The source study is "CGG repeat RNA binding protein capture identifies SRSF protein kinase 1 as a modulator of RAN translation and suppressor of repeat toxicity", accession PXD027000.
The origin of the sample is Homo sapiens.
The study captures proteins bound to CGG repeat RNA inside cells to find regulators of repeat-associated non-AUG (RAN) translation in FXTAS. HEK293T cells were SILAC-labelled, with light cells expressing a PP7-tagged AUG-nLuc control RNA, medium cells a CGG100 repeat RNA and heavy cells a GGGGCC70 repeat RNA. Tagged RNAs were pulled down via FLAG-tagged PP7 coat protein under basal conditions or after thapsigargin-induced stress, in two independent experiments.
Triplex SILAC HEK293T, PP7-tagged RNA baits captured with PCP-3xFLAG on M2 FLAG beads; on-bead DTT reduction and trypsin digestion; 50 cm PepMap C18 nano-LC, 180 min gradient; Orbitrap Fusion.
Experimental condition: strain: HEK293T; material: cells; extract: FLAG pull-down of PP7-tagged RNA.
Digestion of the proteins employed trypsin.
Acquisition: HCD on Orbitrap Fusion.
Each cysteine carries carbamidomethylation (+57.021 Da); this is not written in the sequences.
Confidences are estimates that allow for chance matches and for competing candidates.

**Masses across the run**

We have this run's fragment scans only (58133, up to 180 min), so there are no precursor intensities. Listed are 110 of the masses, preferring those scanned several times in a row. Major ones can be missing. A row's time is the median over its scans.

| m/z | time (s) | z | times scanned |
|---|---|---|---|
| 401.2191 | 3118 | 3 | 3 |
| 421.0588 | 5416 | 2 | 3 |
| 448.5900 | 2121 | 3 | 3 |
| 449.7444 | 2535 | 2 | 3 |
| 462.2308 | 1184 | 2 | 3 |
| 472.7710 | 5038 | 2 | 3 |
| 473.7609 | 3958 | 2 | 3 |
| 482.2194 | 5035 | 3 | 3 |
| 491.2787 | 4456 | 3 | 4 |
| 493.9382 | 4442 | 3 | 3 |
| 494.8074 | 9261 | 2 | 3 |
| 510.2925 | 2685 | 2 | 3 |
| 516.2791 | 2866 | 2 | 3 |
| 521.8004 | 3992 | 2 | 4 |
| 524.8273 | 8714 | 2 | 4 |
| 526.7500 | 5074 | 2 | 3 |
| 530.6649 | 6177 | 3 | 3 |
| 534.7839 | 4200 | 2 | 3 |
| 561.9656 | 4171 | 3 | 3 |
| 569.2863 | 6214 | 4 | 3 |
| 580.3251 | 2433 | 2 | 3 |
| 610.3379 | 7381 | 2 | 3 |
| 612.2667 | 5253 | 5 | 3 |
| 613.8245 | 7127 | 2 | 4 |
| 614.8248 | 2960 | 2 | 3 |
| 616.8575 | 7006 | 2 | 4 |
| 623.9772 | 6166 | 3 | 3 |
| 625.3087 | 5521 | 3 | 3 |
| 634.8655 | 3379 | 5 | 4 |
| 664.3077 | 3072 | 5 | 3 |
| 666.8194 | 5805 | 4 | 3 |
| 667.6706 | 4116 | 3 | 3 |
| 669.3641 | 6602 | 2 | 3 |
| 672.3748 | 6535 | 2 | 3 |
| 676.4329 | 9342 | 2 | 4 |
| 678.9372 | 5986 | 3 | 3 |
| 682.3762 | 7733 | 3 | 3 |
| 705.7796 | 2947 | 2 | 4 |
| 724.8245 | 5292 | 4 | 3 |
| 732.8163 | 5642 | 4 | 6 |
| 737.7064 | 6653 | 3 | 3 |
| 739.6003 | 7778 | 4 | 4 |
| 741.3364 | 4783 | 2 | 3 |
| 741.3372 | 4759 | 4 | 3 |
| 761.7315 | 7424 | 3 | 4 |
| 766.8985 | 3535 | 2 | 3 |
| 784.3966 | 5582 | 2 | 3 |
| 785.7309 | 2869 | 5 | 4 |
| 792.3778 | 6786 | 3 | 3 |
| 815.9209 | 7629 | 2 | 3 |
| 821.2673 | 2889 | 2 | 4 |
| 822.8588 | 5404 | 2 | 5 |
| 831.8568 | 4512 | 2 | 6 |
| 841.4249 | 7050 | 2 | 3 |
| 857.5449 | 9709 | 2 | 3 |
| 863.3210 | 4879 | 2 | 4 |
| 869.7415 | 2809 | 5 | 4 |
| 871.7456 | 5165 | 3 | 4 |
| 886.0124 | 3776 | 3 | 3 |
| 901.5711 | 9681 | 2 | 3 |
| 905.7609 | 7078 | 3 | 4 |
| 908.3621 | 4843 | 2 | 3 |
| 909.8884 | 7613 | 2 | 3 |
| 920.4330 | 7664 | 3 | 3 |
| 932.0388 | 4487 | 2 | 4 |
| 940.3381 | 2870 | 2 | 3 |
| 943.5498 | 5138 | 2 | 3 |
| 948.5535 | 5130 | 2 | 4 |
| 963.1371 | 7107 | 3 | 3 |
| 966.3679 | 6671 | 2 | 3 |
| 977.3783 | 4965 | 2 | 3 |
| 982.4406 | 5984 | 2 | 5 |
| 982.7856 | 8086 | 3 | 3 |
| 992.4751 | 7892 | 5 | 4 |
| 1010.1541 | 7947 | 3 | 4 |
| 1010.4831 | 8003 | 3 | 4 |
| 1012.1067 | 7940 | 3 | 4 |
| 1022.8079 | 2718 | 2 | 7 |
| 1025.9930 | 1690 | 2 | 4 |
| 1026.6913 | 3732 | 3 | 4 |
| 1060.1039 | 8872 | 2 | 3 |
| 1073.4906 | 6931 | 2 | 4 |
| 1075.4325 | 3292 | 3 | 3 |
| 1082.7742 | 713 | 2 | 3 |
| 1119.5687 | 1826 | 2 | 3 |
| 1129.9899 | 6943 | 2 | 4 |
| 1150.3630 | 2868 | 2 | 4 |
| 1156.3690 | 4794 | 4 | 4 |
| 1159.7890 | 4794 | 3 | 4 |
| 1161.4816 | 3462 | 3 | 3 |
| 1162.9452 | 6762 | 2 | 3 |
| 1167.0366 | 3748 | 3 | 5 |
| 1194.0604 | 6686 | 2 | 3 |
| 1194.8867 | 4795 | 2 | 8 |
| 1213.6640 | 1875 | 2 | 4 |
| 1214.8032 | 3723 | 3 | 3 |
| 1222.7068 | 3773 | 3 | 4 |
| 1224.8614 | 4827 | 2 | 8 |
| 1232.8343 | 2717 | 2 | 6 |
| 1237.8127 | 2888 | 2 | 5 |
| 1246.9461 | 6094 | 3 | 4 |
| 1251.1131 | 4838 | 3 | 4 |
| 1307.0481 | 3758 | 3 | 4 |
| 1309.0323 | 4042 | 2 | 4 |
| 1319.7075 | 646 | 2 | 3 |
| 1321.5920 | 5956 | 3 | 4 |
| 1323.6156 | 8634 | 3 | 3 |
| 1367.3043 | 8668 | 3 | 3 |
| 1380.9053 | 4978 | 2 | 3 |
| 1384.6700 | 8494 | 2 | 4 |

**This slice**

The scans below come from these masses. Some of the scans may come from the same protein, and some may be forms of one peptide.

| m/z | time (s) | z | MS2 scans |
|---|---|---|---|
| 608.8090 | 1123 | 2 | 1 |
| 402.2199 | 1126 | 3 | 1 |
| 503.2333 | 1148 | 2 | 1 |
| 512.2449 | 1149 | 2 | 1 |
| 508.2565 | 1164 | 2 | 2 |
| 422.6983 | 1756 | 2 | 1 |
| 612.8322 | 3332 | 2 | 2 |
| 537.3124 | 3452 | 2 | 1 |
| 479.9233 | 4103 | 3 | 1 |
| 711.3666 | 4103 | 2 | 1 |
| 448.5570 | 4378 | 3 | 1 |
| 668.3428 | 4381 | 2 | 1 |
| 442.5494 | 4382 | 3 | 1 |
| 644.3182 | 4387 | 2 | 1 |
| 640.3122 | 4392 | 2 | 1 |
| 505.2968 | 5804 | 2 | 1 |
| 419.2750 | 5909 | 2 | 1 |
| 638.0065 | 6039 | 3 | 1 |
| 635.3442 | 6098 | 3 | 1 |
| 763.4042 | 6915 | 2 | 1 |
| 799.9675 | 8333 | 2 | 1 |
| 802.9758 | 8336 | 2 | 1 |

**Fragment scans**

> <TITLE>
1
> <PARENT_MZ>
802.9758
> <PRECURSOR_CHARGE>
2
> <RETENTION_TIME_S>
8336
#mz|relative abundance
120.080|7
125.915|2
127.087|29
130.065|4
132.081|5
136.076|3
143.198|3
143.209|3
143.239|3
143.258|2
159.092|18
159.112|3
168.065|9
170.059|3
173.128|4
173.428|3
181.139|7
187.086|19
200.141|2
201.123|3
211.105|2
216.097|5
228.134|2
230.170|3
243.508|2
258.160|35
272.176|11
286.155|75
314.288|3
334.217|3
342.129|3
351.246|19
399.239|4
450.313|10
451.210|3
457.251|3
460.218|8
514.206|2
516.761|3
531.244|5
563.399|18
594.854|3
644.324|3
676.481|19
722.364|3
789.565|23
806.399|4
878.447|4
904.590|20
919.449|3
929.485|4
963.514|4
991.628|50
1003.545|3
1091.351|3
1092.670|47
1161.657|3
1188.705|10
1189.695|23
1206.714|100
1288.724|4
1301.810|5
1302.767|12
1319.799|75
Call: VWINTSDIILVGLR[Label:13C(6)] - 99%
Protein: Eukaryotic translation initiation factor 1A, X-chromosomal (EIF1AX, P47813) (or a close relative)
Fragment assignments: W immonium at 159.092, y1+ at 181.139, int(IN-CO) at 200.141, int(NT) at 216.097, int(IN) at 228.134, a2+ at 258.160, b2+ at 286.155, y3-NH3+ at 334.217, y3+ at 351.246, b3+ at 399.239, y4+ at 450.313, y5+ at 563.399, y11-H2O++ at 594.854, y6+ at 676.481, y7+ at 789.565, y8+ at 904.590, y9+ at 991.628, y10+ at 1092.670, y11-H2O+ at 1188.705, y11-NH3+ at 1189.695, y11+ at 1206.714, y12-NH3+ at 1302.767, y12+ at 1319.799

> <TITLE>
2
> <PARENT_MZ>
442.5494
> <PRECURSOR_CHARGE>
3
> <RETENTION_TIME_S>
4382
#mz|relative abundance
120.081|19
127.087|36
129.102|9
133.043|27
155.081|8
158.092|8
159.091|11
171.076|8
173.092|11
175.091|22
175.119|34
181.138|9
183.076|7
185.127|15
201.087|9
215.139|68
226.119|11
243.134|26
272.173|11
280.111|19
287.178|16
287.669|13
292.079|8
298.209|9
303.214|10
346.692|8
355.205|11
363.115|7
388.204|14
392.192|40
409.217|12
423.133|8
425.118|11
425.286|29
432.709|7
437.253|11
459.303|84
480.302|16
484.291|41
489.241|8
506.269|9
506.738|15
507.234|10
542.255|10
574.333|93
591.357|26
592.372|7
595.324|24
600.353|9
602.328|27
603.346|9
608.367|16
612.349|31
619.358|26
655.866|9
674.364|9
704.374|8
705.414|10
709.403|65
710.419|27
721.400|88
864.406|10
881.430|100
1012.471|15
Call: LEAMCFDGVKR - 99%
Protein: Eukaryotic translation initiation factor 1A, X-chromosomal (EIF1AX, P47813)
Fragment assignments: F immonium at 120.081, C(cam) immonium at 133.043, y1-NH3+ at 158.092, int(EA-CO) at 173.092, y1+ at 175.119, int(EA-H2O) at 183.076, int(EA) at 201.087, a2+ at 215.139, b2+ at 243.134, y5++ at 287.669, int(MC) at 292.079, y2+ at 303.214, int(AMC) at 363.115, int(CFD) at 423.133, y7-NH3++ at 432.709, y4+ at 459.303, y8++ at 506.738, y9++ at 542.255, y5+ at 574.333, y6-NH3+ at 704.374, y6+ at 721.400, y7-NH3+ at 864.406, y7+ at 881.430, y8+ at 1012.471

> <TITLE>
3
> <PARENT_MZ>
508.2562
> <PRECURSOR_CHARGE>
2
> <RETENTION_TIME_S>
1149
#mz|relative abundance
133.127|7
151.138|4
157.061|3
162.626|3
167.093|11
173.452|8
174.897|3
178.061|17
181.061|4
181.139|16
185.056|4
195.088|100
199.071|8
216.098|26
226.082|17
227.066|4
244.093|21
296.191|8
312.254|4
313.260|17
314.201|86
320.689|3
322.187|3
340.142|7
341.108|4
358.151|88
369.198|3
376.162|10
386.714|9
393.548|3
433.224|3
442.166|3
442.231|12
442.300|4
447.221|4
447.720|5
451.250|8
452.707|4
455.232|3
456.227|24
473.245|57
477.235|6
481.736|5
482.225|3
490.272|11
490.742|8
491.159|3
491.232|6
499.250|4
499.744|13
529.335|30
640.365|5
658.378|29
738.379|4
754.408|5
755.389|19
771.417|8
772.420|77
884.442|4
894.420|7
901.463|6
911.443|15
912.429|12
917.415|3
Call: NENESEK[Label:2H(4)]R[Label:13C(6)] - 99%
Protein: Eukaryotic translation initiation factor 1A, X-chromosomal (EIF1AX, P47813) (or a close relative)
Fragment assignments: y1+ at 181.139, a2+ at 216.098, b2-H2O+ at 226.082, b2-NH3+ at 227.066, b2+ at 244.093, y2+ at 313.260, y5-H2O++ at 320.689, b3-NH3+ at 341.108, y6++ at 386.714, y7-H2O++ at 442.231, y3+ at 442.300, prec-H2O++ at 499.250, prec-NH3++ at 499.744, y4+ at 529.335, y5-H2O+ at 640.365, y5+ at 658.378, y6-H2O+ at 754.408, y6-NH3+ at 755.389, y6+ at 772.420, y7-NH3+ at 884.442, y7+ at 901.463

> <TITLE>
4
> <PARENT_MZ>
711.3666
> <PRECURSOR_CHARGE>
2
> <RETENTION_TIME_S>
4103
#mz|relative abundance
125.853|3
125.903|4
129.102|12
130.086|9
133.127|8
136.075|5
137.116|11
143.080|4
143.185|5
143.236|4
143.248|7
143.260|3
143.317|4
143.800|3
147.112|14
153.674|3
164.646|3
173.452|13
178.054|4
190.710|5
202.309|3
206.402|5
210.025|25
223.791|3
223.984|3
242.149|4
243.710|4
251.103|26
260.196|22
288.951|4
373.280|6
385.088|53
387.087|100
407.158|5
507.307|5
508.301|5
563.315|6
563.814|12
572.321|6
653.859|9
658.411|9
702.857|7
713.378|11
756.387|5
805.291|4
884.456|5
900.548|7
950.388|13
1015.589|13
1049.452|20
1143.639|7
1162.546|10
Call: DYQDNKADVILK - 99%
Protein: Eukaryotic translation initiation factor 1A, X-chromosomal (EIF1AX, P47813) (or a close relative)
Fragment assignments: y1-H2O+ at 129.102, y1-NH3+ at 130.086, Y immonium at 136.075, y1+ at 147.112, a2+ at 251.103, y2+ at 260.196, y3+ at 373.280, b3+ at 407.158, y9++ at 508.301, y10-H2O++ at 563.315, y10-NH3++ at 563.814, y10++ at 572.321, y11++ at 653.859, y6+ at 658.411, prec-NH3++ at 702.857, y8+ at 900.548, b8+ at 950.388, y9+ at 1015.589, b9+ at 1049.452, y10+ at 1143.639, b10+ at 1162.546

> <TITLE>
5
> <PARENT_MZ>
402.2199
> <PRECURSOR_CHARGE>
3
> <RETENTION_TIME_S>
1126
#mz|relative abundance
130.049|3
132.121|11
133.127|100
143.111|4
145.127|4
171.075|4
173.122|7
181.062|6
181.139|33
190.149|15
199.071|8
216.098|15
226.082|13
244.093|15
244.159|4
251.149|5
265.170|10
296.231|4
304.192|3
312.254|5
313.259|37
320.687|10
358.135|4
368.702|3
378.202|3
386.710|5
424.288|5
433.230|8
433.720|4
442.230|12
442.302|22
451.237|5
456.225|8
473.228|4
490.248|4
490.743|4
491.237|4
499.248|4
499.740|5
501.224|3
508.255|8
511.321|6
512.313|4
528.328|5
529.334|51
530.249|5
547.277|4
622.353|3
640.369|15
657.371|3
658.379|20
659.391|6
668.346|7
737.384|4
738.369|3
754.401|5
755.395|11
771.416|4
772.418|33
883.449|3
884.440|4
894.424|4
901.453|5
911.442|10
Against scan 3, the neutral mass is about 189.14 Da heavier. Recurring here: that scan's y1+, y2+, y3+, y4+, y5+, y6+, y6++ and y7+. Moved by the same mass: that scan's b2+ to 433.230 (b4+ here).
Call: GK[Label:2H(4)]NENESEK[Label:2H(4)]R[Label:13C(6)] - 99%
Protein: Eukaryotic translation initiation factor 1A, X-chromosomal (EIF1AX, P47813) (or a close relative)
Fragment assignments: b2-NH3+ at 173.122, y1+ at 181.139, b2+ at 190.149, int(NE-CO) at 216.098, int(NE-H2O) at 226.082, int(NE) at 244.093, y4++ at 265.170, y2-NH3+ at 296.231, b3+ at 304.192, y2+ at 313.259, y5-H2O++ at 320.687, int(NEN) at 358.135, y6-NH3++ at 378.202, y6++ at 386.710, y3-H2O+ at 424.288, b4+ at 433.230, y7-H2O++ at 442.230, y3+ at 442.302, y7++ at 451.237, y8-H2O++ at 499.248, y8-NH3++ at 499.740, y8++ at 508.255, y4-H2O+ at 511.321, y4-NH3+ at 512.313, y4+ at 529.334, b5-NH3+ at 530.249, b5+ at 547.277, y5-H2O+ at 640.369, y5+ at 658.379, y6-H2O+ at 754.401, y6-NH3+ at 755.395, y6+ at 772.418, y7-H2O+ at 883.449, y7-NH3+ at 884.440, y7+ at 901.453

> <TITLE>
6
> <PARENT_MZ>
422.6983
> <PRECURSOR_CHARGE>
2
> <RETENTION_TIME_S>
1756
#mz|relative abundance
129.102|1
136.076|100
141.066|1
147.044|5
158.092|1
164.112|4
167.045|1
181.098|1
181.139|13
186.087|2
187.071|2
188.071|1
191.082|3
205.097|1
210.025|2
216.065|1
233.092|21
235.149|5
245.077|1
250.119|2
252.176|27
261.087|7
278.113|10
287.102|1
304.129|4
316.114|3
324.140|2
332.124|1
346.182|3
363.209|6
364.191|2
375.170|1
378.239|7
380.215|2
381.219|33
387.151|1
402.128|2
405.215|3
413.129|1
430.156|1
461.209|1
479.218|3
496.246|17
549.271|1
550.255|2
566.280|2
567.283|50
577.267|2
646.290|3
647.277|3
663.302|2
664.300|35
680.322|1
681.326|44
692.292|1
Call: YNADEAR[Label:13C(6)] - 99%
Protein: Eukaryotic translation initiation factor 1A, X-chromosomal (EIF1AX, P47813) (or a close relative)
Fragment assignments: Y immonium at 136.076, int(NA-CO) at 158.092, y1-NH3+ at 164.112, y1+ at 181.139, int(NA) at 186.087, int(AD) at 187.071, y2-NH3+ at 235.149, int(DE) at 245.077, a2+ at 250.119, y2+ at 252.176, b2-NH3+ at 261.087, b2+ at 278.113, int(ADE) at 316.114, b3-NH3+ at 332.124, y3-H2O+ at 363.209, y3-NH3+ at 364.191, y3+ at 381.219, int(ADEA) at 387.151, int(NADE) at 430.156, y4-NH3+ at 479.218, y4+ at 496.246, y5-H2O+ at 549.271, y5-NH3+ at 550.255, y5+ at 567.283, y6-NH3+ at 664.300, y6+ at 681.326

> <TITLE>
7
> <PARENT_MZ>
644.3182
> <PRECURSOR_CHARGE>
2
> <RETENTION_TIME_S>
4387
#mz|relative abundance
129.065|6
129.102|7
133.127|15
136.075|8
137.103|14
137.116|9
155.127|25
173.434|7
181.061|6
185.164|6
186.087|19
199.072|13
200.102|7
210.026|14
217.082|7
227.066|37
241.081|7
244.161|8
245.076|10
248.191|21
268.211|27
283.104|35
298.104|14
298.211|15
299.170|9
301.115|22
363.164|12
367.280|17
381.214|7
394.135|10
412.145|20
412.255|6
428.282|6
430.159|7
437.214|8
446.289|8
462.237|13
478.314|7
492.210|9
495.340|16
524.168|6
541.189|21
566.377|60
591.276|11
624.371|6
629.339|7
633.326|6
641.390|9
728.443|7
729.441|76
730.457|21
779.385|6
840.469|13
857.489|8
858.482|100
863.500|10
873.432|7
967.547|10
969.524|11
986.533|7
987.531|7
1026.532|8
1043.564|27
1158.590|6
Call: EDGQEYAQVIK[Label:13C(6)15N(2)] - 99%
Protein: Eukaryotic translation initiation factor 1A, X-chromosomal (EIF1AX, P47813) (or a close relative)
Fragment assignments: Y immonium at 136.075, y1-H2O+ at 137.116, y1+ at 155.127, int(GQ) at 186.087, int(AQ) at 200.102, a2+ at 217.082, b2-H2O+ at 227.066, b2+ at 245.076, y2+ at 268.211, int(AQV) at 299.170, int(DGQ) at 301.115, int(YAQ) at 363.164, y3+ at 367.280, b4-H2O+ at 412.145, int(AQVI) at 412.255, b4+ at 430.159, int(YAQV) at 462.237, y4-NH3+ at 478.314, int(QEYA) at 492.210, y4+ at 495.340, b5-H2O+ at 541.189, y5+ at 566.377, y6+ at 729.441, y7-H2O+ at 840.469, y7+ at 858.482, y8-NH3+ at 969.524, y8+ at 986.533, y8+ isotope at 987.531, y9-NH3+ at 1026.532, y9+ at 1043.564, y10+ at 1158.590

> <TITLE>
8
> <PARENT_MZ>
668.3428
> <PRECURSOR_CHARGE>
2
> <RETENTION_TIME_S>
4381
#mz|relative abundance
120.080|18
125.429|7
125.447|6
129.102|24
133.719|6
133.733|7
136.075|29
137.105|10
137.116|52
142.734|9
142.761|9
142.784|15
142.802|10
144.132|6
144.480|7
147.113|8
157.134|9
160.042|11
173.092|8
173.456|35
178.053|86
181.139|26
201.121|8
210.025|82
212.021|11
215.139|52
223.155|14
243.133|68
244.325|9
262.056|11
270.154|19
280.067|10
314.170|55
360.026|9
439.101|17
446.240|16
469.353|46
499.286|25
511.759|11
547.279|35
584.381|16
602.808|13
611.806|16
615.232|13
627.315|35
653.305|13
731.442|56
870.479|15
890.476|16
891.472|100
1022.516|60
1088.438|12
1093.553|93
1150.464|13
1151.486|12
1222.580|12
Relative to scan 2, the neutral mass is about 10.04 Da heavier. Recurring here: that scan's b2+. Moved by the same mass: scan 2's y4+ to 469.353, y5+ to 584.381, y6+ to 731.442, y7+ to 891.472, y8+ to 1022.516.
Call: LEAMCFDGVK[Label:2H(4)]R[Label:13C(6)] - 99%
Protein: Eukaryotic translation initiation factor 1A, X-chromosomal (EIF1AX, P47813)
Fragment assignments: F immonium at 120.080, y1+ at 181.139, a2+ at 215.139, b2+ at 243.133, b3+ at 314.170, y7++ at 446.240, y4+ at 469.353, y8++ at 511.759, y9++ at 547.279, y5+ at 584.381, y10++ at 611.806, y6+ at 731.442, y7+ at 891.472, y8+ at 1022.516, y9+ at 1093.553, y10+ at 1222.580

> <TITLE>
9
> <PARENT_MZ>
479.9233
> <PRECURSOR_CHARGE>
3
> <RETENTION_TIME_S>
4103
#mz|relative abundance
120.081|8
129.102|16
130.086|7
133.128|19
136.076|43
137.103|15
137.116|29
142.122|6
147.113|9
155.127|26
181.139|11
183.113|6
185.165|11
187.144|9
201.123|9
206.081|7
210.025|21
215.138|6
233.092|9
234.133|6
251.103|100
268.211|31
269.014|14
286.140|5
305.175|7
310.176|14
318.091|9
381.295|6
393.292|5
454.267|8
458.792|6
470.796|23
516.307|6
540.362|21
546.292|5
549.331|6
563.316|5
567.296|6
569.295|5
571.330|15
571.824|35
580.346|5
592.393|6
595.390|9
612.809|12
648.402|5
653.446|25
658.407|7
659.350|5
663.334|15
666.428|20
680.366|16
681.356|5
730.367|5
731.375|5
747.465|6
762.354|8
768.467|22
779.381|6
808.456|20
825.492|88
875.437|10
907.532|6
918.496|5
Call: DYQDNK[Label:13C(6)15N(2)]ADVILK[Label:13C(6)15N(2)] - 99%
Protein: Eukaryotic translation initiation factor 1A, X-chromosomal (EIF1AX, P47813) (or a close relative)
Fragment assignments: Y immonium at 136.076, y1-H2O+ at 137.116, y1+ at 155.127, a2+ at 251.103, y2+ at 268.211, int(ADV) at 286.140, y3+ at 381.295, y8++ at 458.792, y9++ at 516.307, y10-H2O++ at 571.330, y10-NH3++ at 571.824, y5+ at 595.390, y6+ at 666.428

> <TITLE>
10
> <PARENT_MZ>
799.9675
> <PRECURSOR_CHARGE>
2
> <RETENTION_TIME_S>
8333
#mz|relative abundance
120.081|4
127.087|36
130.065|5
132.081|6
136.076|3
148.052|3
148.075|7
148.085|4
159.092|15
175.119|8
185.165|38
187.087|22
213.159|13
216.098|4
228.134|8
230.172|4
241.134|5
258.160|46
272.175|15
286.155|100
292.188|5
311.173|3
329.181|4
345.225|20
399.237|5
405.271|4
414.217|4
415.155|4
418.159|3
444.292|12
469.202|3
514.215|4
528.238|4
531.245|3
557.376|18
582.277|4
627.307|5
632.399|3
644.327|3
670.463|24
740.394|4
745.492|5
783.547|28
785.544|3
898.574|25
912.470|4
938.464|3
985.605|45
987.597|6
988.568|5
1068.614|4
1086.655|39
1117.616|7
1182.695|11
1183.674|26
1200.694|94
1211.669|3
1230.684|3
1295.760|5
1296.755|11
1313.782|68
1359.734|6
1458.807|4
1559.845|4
Compared with scan 1, this peptide measures about 6.02 Da lighter. The peaks in common include scan 1's b2+ and b3+. Shifted by that mass: that scan's y1+ to 175.119, y3+ to 345.225, y4+ to 444.292, y5+ to 557.376, y6+ to 670.463.
Call: VWINTSDIILVGLR - 99%
Protein: Eukaryotic translation initiation factor 1A, X-chromosomal (EIF1AX, P47813) (or a close relative)
Fragment assignments: W immonium at 159.092, y1+ at 175.119, int(LV-CO) at 185.165, int(LV) at 213.159, int(NT) at 216.098, int(IN) at 228.134, a2+ at 258.160, b2+ at 286.155, int(INT-H2O) at 311.173, int(INT) at 329.181, y3+ at 345.225, b3+ at 399.237, int(NTSD) at 418.159, y4+ at 444.292, y5+ at 557.376, y6+ at 670.463, y7+ at 783.547, y8+ at 898.574, y9+ at 985.605, y10+ at 1086.655, y11-H2O+ at 1182.695, y11-NH3+ at 1183.674, y11+ at 1200.694, y12-H2O+ at 1295.760, y12-NH3+ at 1296.755, y12+ at 1313.782

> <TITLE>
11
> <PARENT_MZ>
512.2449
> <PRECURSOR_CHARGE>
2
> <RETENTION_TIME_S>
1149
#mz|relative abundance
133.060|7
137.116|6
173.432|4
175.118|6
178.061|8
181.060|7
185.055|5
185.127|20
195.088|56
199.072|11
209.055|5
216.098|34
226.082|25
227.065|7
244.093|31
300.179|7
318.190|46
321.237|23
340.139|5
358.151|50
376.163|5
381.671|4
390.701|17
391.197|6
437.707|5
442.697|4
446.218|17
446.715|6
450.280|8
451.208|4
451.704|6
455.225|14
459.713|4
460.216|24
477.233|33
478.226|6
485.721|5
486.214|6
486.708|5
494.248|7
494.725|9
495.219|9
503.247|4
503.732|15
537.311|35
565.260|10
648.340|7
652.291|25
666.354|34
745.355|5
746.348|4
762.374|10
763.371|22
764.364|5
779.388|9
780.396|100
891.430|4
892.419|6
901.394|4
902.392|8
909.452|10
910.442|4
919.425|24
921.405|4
Relative to scan 3, the neutral mass is about 7.98 Da heavier. The peaks in common include that scan's b2+. Shifted by that mass: that scan's y2+ to 321.237, y3+ to 450.280, y4+ to 537.311, y5+ to 666.354, y6+ to 780.396.
Call: NENESEK[Label:13C(6)15N(2)]R[Label:13C(6)15N(4)] - 99%
Protein: Eukaryotic translation initiation factor 1A, X-chromosomal (EIF1AX, P47813) (or a close relative)
Fragment assignments: y1+ at 185.127, a2+ at 216.098, b2-H2O+ at 226.082, b2-NH3+ at 227.065, b2+ at 244.093, y2+ at 321.237, y6++ at 390.701, y7-H2O++ at 446.218, y7-NH3++ at 446.715, y3+ at 450.280, y7++ at 455.225, prec-NH3++ at 503.732, y4+ at 537.311, y5-H2O+ at 648.340, y5+ at 666.354, y6-NH3+ at 763.371, y6+ at 780.396, y7-H2O+ at 891.430, y7-NH3+ at 892.419

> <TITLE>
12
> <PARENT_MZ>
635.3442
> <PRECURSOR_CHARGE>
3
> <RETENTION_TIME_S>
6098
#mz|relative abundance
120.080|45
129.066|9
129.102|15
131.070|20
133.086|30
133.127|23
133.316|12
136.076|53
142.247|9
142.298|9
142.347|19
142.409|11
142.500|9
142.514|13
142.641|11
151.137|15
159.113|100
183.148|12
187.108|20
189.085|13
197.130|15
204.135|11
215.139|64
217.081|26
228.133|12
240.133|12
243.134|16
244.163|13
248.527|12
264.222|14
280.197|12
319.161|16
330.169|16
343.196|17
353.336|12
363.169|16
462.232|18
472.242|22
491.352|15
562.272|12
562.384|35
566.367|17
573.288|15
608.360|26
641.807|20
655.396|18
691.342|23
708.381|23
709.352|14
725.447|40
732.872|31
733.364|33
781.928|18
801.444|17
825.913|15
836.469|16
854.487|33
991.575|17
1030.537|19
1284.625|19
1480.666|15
Call: ELVFK[Label:2H(4)]EDGQEYAQVIK[Label:2H(4)] - 99%
Protein: Eukaryotic translation initiation factor 1A, X-chromosomal (EIF1AX, P47813) (or a close relative)
Fragment assignments: F immonium at 120.080, y1-H2O+ at 133.127, Y immonium at 136.076, y1+ at 151.137, a2+ at 215.139, b2+ at 243.134, y2+ at 264.222, int(YAQV) at 462.232, y4+ at 491.352, y5+ at 562.384, y12++ at 708.381, y6+ at 725.447, y7-H2O+ at 836.469, y7+ at 854.487

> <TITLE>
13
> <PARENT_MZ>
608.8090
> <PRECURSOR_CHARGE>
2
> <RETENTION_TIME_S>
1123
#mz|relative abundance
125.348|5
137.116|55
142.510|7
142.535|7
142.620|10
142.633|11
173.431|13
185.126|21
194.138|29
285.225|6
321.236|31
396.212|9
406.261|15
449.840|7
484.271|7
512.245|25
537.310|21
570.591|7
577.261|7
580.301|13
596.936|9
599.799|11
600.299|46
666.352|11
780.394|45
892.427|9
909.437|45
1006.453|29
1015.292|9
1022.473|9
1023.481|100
Against scan 11, the neutral mass is about 193.13 Da heavier. Shared peaks include scan 11's y1+, y2+, y4+, y5+ and y6+.
Call: GK[Label:13C(6)15N(2)]NENESEK[Label:13C(6)15N(2)]R[Label:13C(6)15N(4)] - 99%
Protein: Eukaryotic translation initiation factor 1A, X-chromosomal (EIF1AX, P47813) (or a close relative)
Fragment assignments: y1+ at 185.126, b2+ at 194.138, y2+ at 321.236, y8++ at 512.245, y4+ at 537.310, y9++ at 580.301, prec-H2O++ at 599.799, prec-NH3++ at 600.299, y5+ at 666.352, y6+ at 780.394, y7+ at 909.437, y8-NH3+ at 1006.453, y8+ at 1023.481

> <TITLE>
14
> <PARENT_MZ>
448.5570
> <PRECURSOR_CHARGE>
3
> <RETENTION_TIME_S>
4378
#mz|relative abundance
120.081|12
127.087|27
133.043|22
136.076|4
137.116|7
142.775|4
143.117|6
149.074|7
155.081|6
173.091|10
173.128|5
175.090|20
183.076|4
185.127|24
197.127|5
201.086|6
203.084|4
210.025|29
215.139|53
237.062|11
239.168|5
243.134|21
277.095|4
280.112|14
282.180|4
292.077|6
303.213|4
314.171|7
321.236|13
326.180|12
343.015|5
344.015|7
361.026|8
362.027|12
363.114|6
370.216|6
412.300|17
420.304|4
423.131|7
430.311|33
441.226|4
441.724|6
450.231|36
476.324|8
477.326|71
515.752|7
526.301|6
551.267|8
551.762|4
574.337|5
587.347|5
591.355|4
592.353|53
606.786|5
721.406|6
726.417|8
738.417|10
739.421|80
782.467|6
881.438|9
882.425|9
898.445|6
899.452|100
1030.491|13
Relative to scan 2, this peptide measures about 18.02 Da heavier. Recurring here: scan 2's b2+. Shifted by that mass: scan 2's y2+ to 321.236, y4+ to 477.326, y5+ to 592.353, y6+ to 739.421, y7+ to 899.452.
Call: LEAMCFDGVK[Label:13C(6)15N(2)]R[Label:13C(6)15N(4)] - 99%
Protein: Eukaryotic translation initiation factor 1A, X-chromosomal (EIF1AX, P47813)
Fragment assignments: F immonium at 120.081, C(cam) immonium at 133.043, int(EA-CO) at 173.091, int(AM-CO) at 175.090, int(EA-H2O) at 183.076, y1+ at 185.127, int(EA) at 201.086, int(AM) at 203.084, a2+ at 215.139, y4++ at 239.168, b2+ at 243.134, int(MC) at 292.077, b3+ at 314.171, y2+ at 321.236, int(AMC) at 363.114, y6++ at 370.216, y3+ at 420.304, int(CFD) at 423.131, y7-H2O++ at 441.226, y7++ at 450.231, y4+ at 477.326, y8++ at 515.752, y9++ at 551.267, y5-H2O+ at 574.337, y5+ at 592.353, y10-H2O++ at 606.786, y6-H2O+ at 721.406, y6+ at 739.421, y7-H2O+ at 881.438, y7-NH3+ at 882.425, y7+ at 899.452, y8+ at 1030.491

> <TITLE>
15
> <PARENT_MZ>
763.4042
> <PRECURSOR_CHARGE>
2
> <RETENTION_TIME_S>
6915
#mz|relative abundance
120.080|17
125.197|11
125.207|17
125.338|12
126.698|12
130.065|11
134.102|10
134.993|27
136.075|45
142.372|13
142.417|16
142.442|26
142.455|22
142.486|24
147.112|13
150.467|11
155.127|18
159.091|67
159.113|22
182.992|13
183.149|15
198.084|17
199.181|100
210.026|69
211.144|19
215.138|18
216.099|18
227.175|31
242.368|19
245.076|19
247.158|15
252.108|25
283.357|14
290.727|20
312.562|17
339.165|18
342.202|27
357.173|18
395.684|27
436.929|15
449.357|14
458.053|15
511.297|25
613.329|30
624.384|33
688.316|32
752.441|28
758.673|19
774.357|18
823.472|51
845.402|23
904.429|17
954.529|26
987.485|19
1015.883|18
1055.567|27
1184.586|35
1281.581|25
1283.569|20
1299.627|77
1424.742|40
Call: IIDETMAQLQDLK[Label:13C(6)15N(2)] - 99%
Protein: Structural maintenance of chromosomes protein 1A (SMC1A, Q14683)
Fragment assignments: y1+ at 155.127, a2+ at 199.181, b2+ at 227.175, b3+ at 342.202, y4+ at 511.297, y5+ at 624.384, y6+ at 752.441, b7+ at 774.357, y7+ at 823.472, y8+ at 954.529, y9+ at 1055.567, y10+ at 1184.586, y11+ at 1299.627

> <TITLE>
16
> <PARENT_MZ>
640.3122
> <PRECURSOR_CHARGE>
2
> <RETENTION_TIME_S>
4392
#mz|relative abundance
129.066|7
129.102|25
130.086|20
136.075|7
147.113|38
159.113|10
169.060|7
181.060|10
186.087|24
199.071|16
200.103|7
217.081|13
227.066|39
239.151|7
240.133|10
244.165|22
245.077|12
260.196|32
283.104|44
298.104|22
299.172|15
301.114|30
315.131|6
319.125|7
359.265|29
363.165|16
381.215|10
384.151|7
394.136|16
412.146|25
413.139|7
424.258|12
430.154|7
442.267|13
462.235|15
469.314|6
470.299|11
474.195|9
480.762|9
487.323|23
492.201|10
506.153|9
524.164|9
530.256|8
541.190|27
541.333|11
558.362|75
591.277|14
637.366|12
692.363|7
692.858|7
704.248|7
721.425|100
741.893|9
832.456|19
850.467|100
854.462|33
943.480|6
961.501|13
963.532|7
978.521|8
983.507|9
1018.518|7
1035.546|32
Against scan 7, the neutral mass is about 8.01 Da lighter. Recurring here: scan 7's b2+ and b4+. Moved by the same mass: that scan's y1+ to 147.113, y2+ to 260.196, y3+ to 359.265, y4+ to 487.323, y5+ to 558.362.
Call: EDGQEYAQVIK - 99%
Protein: Eukaryotic translation initiation factor 1A, X-chromosomal (EIF1AX, P47813) (or a close relative)
Fragment assignments: y1-H2O+ at 129.102, y1-NH3+ at 130.086, Y immonium at 136.075, y1+ at 147.113, int(GQ) at 186.087, int(AQ) at 200.103, a2+ at 217.081, b2-H2O+ at 227.066, b2+ at 245.077, y2+ at 260.196, int(AQV) at 299.172, int(DGQ) at 301.114, int(GQE) at 315.131, y3+ at 359.265, int(YAQ) at 363.165, b4-H2O+ at 412.146, b4+ at 430.154, int(YAQV) at 462.235, y4-H2O+ at 469.314, y4-NH3+ at 470.299, y8-H2O++ at 480.762, y4+ at 487.323, b5-H2O+ at 541.190, y5-NH3+ at 541.333, y5+ at 558.362, b6-H2O+ at 704.248, y6+ at 721.425, y7-H2O+ at 832.456, y7+ at 850.467, y8-NH3+ at 961.501, y8+ at 978.521, y9-NH3+ at 1018.518, y9+ at 1035.546

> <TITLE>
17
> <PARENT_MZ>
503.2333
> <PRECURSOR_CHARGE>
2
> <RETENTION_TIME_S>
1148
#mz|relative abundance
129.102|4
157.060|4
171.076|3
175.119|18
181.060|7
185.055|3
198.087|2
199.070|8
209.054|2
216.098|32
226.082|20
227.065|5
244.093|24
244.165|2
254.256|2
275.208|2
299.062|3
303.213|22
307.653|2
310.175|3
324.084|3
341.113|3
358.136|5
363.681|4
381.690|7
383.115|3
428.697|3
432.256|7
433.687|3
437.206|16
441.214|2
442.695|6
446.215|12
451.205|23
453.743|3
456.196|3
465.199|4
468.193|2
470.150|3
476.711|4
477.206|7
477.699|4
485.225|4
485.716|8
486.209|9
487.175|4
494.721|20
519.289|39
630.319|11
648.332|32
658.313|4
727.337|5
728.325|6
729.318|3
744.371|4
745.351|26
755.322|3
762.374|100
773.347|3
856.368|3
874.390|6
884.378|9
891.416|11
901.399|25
Relative to scan 3, this peptide measures about 10.05 Da lighter. Shared peaks include that scan's b2+. Shifted by that mass: scan 3's y2+ to 303.213, y3+ to 432.256, y4+ to 519.289, y5+ to 648.332, y6+ to 762.374.
Call: NENESEKR - 99%
Protein: Eukaryotic translation initiation factor 1A, X-chromosomal (EIF1AX, P47813) (or a close relative)
Fragment assignments: y1+ at 175.119, a2+ at 216.098, b2-H2O+ at 226.082, b2-NH3+ at 227.065, b2+ at 244.093, y2+ at 303.213, b3-NH3+ at 341.113, b3+ at 358.136, y6++ at 381.690, y3+ at 432.256, y7-H2O++ at 437.206, y7++ at 446.215, b4-NH3+ at 470.150, b4+ at 487.175, prec-NH3++ at 494.721, y4+ at 519.289, y5-H2O+ at 630.319, y5+ at 648.332, y6-NH3+ at 745.351, y6+ at 762.374, y7-NH3+ at 874.390, y7+ at 891.416

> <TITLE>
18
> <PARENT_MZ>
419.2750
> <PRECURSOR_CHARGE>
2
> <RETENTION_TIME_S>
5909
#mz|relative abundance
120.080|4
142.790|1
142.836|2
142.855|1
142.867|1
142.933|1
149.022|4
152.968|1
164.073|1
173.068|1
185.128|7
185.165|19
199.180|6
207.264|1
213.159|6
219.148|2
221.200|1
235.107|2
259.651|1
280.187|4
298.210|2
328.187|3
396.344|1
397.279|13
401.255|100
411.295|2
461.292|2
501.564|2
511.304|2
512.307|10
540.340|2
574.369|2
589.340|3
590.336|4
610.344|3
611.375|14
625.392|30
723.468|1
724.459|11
Call: LVIDVIR[Label:13C(6)15N(4)] - 99%
Protein: Structural maintenance of chromosomes protein 1A (SMC1A, Q14683)
Fragment assignments: y1+ at 185.128, a2+ at 185.165, b2+ at 213.159, y2+ at 298.210, int(VID) at 328.187, y3+ at 397.279, y4+ at 512.307, b5+ at 540.340, y5+ at 625.392, y6+ at 724.459

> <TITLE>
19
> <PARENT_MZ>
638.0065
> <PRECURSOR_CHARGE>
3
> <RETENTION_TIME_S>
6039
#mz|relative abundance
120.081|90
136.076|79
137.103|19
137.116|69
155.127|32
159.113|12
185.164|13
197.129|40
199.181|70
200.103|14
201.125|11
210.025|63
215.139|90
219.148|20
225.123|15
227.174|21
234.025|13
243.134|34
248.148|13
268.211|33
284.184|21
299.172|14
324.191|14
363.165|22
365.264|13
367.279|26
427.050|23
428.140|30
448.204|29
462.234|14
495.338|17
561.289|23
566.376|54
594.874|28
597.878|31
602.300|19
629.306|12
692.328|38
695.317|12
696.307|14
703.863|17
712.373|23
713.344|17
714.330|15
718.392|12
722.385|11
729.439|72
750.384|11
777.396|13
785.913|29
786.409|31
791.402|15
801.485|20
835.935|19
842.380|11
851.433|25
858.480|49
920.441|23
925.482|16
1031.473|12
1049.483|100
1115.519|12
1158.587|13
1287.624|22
Relative to scan 7, the neutral mass is about 624.38 Da heavier. Shared peaks include scan 7's y1+, y2+, y3+, y4+, y5+, y6+, y7+ and y10+.
Call: ELVFK[Label:13C(6)15N(2)]EDGQEYAQVIK[Label:13C(6)15N(2)] - 99%
Protein: Eukaryotic translation initiation factor 1A, X-chromosomal (EIF1AX, P47813) (or a close relative)
Fragment assignments: F immonium at 120.081, Y immonium at 136.076, y1-H2O+ at 137.116, y1+ at 155.127, int(AQ) at 200.103, a2+ at 215.139, b2-H2O+ at 225.123, b2+ at 243.134, y2+ at 268.211, int(FK[Label:13C(6)15N(2)]) at 284.184, int(AQV) at 299.172, b3-H2O+ at 324.191, int(YAQ) at 363.165, y3+ at 367.279, int(YAQV) at 462.234, y4+ at 495.338, y5+ at 566.376, y12-NH3++ at 703.863, y12++ at 712.373, y6+ at 729.439, y13-NH3++ at 777.396, y13++ at 785.913, y13++ isotope at 786.409, b7-H2O+ at 851.433, y7+ at 858.480, y10+ at 1158.587, y11+ at 1287.624

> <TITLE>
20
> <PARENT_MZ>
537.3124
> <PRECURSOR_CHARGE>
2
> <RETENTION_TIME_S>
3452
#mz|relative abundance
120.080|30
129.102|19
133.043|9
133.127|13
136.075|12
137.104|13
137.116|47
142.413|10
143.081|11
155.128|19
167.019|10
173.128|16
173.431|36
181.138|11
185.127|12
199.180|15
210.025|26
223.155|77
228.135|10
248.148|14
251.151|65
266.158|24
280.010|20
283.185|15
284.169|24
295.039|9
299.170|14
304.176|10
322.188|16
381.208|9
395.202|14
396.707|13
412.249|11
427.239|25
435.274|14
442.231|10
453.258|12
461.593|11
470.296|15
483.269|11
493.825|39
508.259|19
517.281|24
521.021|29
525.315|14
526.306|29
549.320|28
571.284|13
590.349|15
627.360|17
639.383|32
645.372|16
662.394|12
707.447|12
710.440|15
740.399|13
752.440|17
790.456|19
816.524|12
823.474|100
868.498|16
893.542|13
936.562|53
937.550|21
Call: HLALNLQEK[Label:13C(6)15N(2)] - 99%
Protein: Structural maintenance of chromosomes protein 1A (SMC1A, Q14683)
Fragment assignments: y1-H2O+ at 137.116, y1+ at 155.128, int(LA) at 185.127, a2+ at 223.155, int(LN) at 228.135, b2+ at 251.151, y2-H2O+ at 266.158, y2+ at 284.169, int(ALN) at 299.170, b3-H2O+ at 304.176, b3+ at 322.188, y3-NH3+ at 395.202, y7++ at 412.249, b4+ at 435.274, y4+ at 525.315, b5+ at 549.320, b6-NH3+ at 645.372, b6+ at 662.394, y6+ at 752.440, b7+ at 790.456, y7+ at 823.474, y8+ at 936.562

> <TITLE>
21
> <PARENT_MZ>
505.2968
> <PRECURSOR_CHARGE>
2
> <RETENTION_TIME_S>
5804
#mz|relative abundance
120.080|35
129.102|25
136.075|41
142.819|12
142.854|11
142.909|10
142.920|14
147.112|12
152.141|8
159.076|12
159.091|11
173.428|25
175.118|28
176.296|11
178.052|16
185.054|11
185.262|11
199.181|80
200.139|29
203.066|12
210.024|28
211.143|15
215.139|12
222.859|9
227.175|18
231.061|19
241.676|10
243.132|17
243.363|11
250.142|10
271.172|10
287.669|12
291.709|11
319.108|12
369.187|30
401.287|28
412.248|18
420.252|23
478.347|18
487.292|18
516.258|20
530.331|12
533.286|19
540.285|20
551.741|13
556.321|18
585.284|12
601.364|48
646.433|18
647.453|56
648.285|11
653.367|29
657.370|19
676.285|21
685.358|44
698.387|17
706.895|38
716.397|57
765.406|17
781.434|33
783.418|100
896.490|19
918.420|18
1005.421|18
Call: unidentified

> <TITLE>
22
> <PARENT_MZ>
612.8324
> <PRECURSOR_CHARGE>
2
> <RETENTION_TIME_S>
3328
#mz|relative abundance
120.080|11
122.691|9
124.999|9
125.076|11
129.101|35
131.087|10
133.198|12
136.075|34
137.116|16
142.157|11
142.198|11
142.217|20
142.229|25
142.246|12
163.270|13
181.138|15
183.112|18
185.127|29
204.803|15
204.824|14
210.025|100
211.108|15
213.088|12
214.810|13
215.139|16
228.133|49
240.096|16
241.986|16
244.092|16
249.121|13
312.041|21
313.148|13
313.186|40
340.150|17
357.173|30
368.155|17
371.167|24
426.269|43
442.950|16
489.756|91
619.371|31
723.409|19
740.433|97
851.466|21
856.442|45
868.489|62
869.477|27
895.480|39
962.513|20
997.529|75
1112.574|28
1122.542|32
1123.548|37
Call: LNEQQSVLQR[Label:13C(6)15N(4)] - 99%
Protein: Structural maintenance of chromosomes protein 1A (SMC1A, Q14683)
Fragment assignments: y1+ at 185.127, b2-NH3+ at 211.108, b2+ at 228.133, y2+ at 313.186, b3-NH3+ at 340.150, b3+ at 357.173, y3+ at 426.269, y6-NH3+ at 723.409, y6+ at 740.433, y7-NH3+ at 851.466, y7+ at 868.489, y8+ at 997.529

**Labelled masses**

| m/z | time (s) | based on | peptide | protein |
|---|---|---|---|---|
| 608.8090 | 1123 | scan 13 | GK[Label:13C(6)15N(2)]NENESEK[Label:13C(6)15N(2)]R[Label:13C(6)15N(4)] | EIF1AX (or a close relative) |
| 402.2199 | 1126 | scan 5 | GK[Label:2H(4)]NENESEK[Label:2H(4)]R[Label:13C(6)] | EIF1AX (or a close relative) |
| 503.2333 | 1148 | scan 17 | NENESEKR | EIF1AX (or a close relative) |
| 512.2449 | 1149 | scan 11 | NENESEK[Label:13C(6)15N(2)]R[Label:13C(6)15N(4)] | EIF1AX (or a close relative) |
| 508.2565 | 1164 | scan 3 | NENESEK[Label:2H(4)]R[Label:13C(6)] | EIF1AX (or a close relative) |
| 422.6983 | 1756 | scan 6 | YNADEAR[Label:13C(6)] | EIF1AX (or a close relative) |
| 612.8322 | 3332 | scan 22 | LNEQQSVLQR[Label:13C(6)15N(4)] | SMC1A |
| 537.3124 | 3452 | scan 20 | HLALNLQEK[Label:13C(6)15N(2)] | SMC1A |
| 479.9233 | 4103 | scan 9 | DYQDNK[Label:13C(6)15N(2)]ADVILK[Label:13C(6)15N(2)] | EIF1AX (or a close relative) |
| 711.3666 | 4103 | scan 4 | DYQDNKADVILK | EIF1AX (or a close relative) |
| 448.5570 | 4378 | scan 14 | LEAMCFDGVK[Label:13C(6)15N(2)]R[Label:13C(6)15N(4)] | EIF1AX |
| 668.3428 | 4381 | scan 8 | LEAMCFDGVK[Label:2H(4)]R[Label:13C(6)] | EIF1AX |
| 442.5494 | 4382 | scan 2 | LEAMCFDGVKR | EIF1AX |
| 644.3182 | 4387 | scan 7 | EDGQEYAQVIK[Label:13C(6)15N(2)] | EIF1AX (or a close relative) |
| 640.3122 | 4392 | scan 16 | EDGQEYAQVIK | EIF1AX (or a close relative) |
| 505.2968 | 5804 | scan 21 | unassigned | - |
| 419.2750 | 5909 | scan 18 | LVIDVIR[Label:13C(6)15N(4)] | SMC1A |
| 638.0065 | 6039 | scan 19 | ELVFK[Label:13C(6)15N(2)]EDGQEYAQVIK[Label:13C(6)15N(2)] | EIF1AX (or a close relative) |
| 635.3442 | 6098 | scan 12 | ELVFK[Label:2H(4)]EDGQEYAQVIK[Label:2H(4)] | EIF1AX (or a close relative) |
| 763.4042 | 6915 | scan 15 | IIDETMAQLQDLK[Label:13C(6)15N(2)] | SMC1A |
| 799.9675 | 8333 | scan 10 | VWINTSDIILVGLR | EIF1AX (or a close relative) |
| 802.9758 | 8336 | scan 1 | VWINTSDIILVGLR[Label:13C(6)] | EIF1AX (or a close relative) |

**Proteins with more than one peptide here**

- Scans 1, 2, 3, 4, 5, 6, 7, 8, 9, 10, 11, 12, 13, 14, 16, 17 and 19: 8 peptides of Eukaryotic translation initiation factor 1A, X-chromosomal (EIF1AX, P47813). These scans cover residues 15-40, 47-57 and 69-101 of its 144 residues. 7 of the peptides could also come from a close relative.
- Scans 15, 18, 20 and 22: 4 peptides of Structural maintenance of chromosomes protein 1A (SMC1A, Q14683). These scans cover residues 593-599, 726-734, 862-874 and 1010-1019 of its 1233 residues.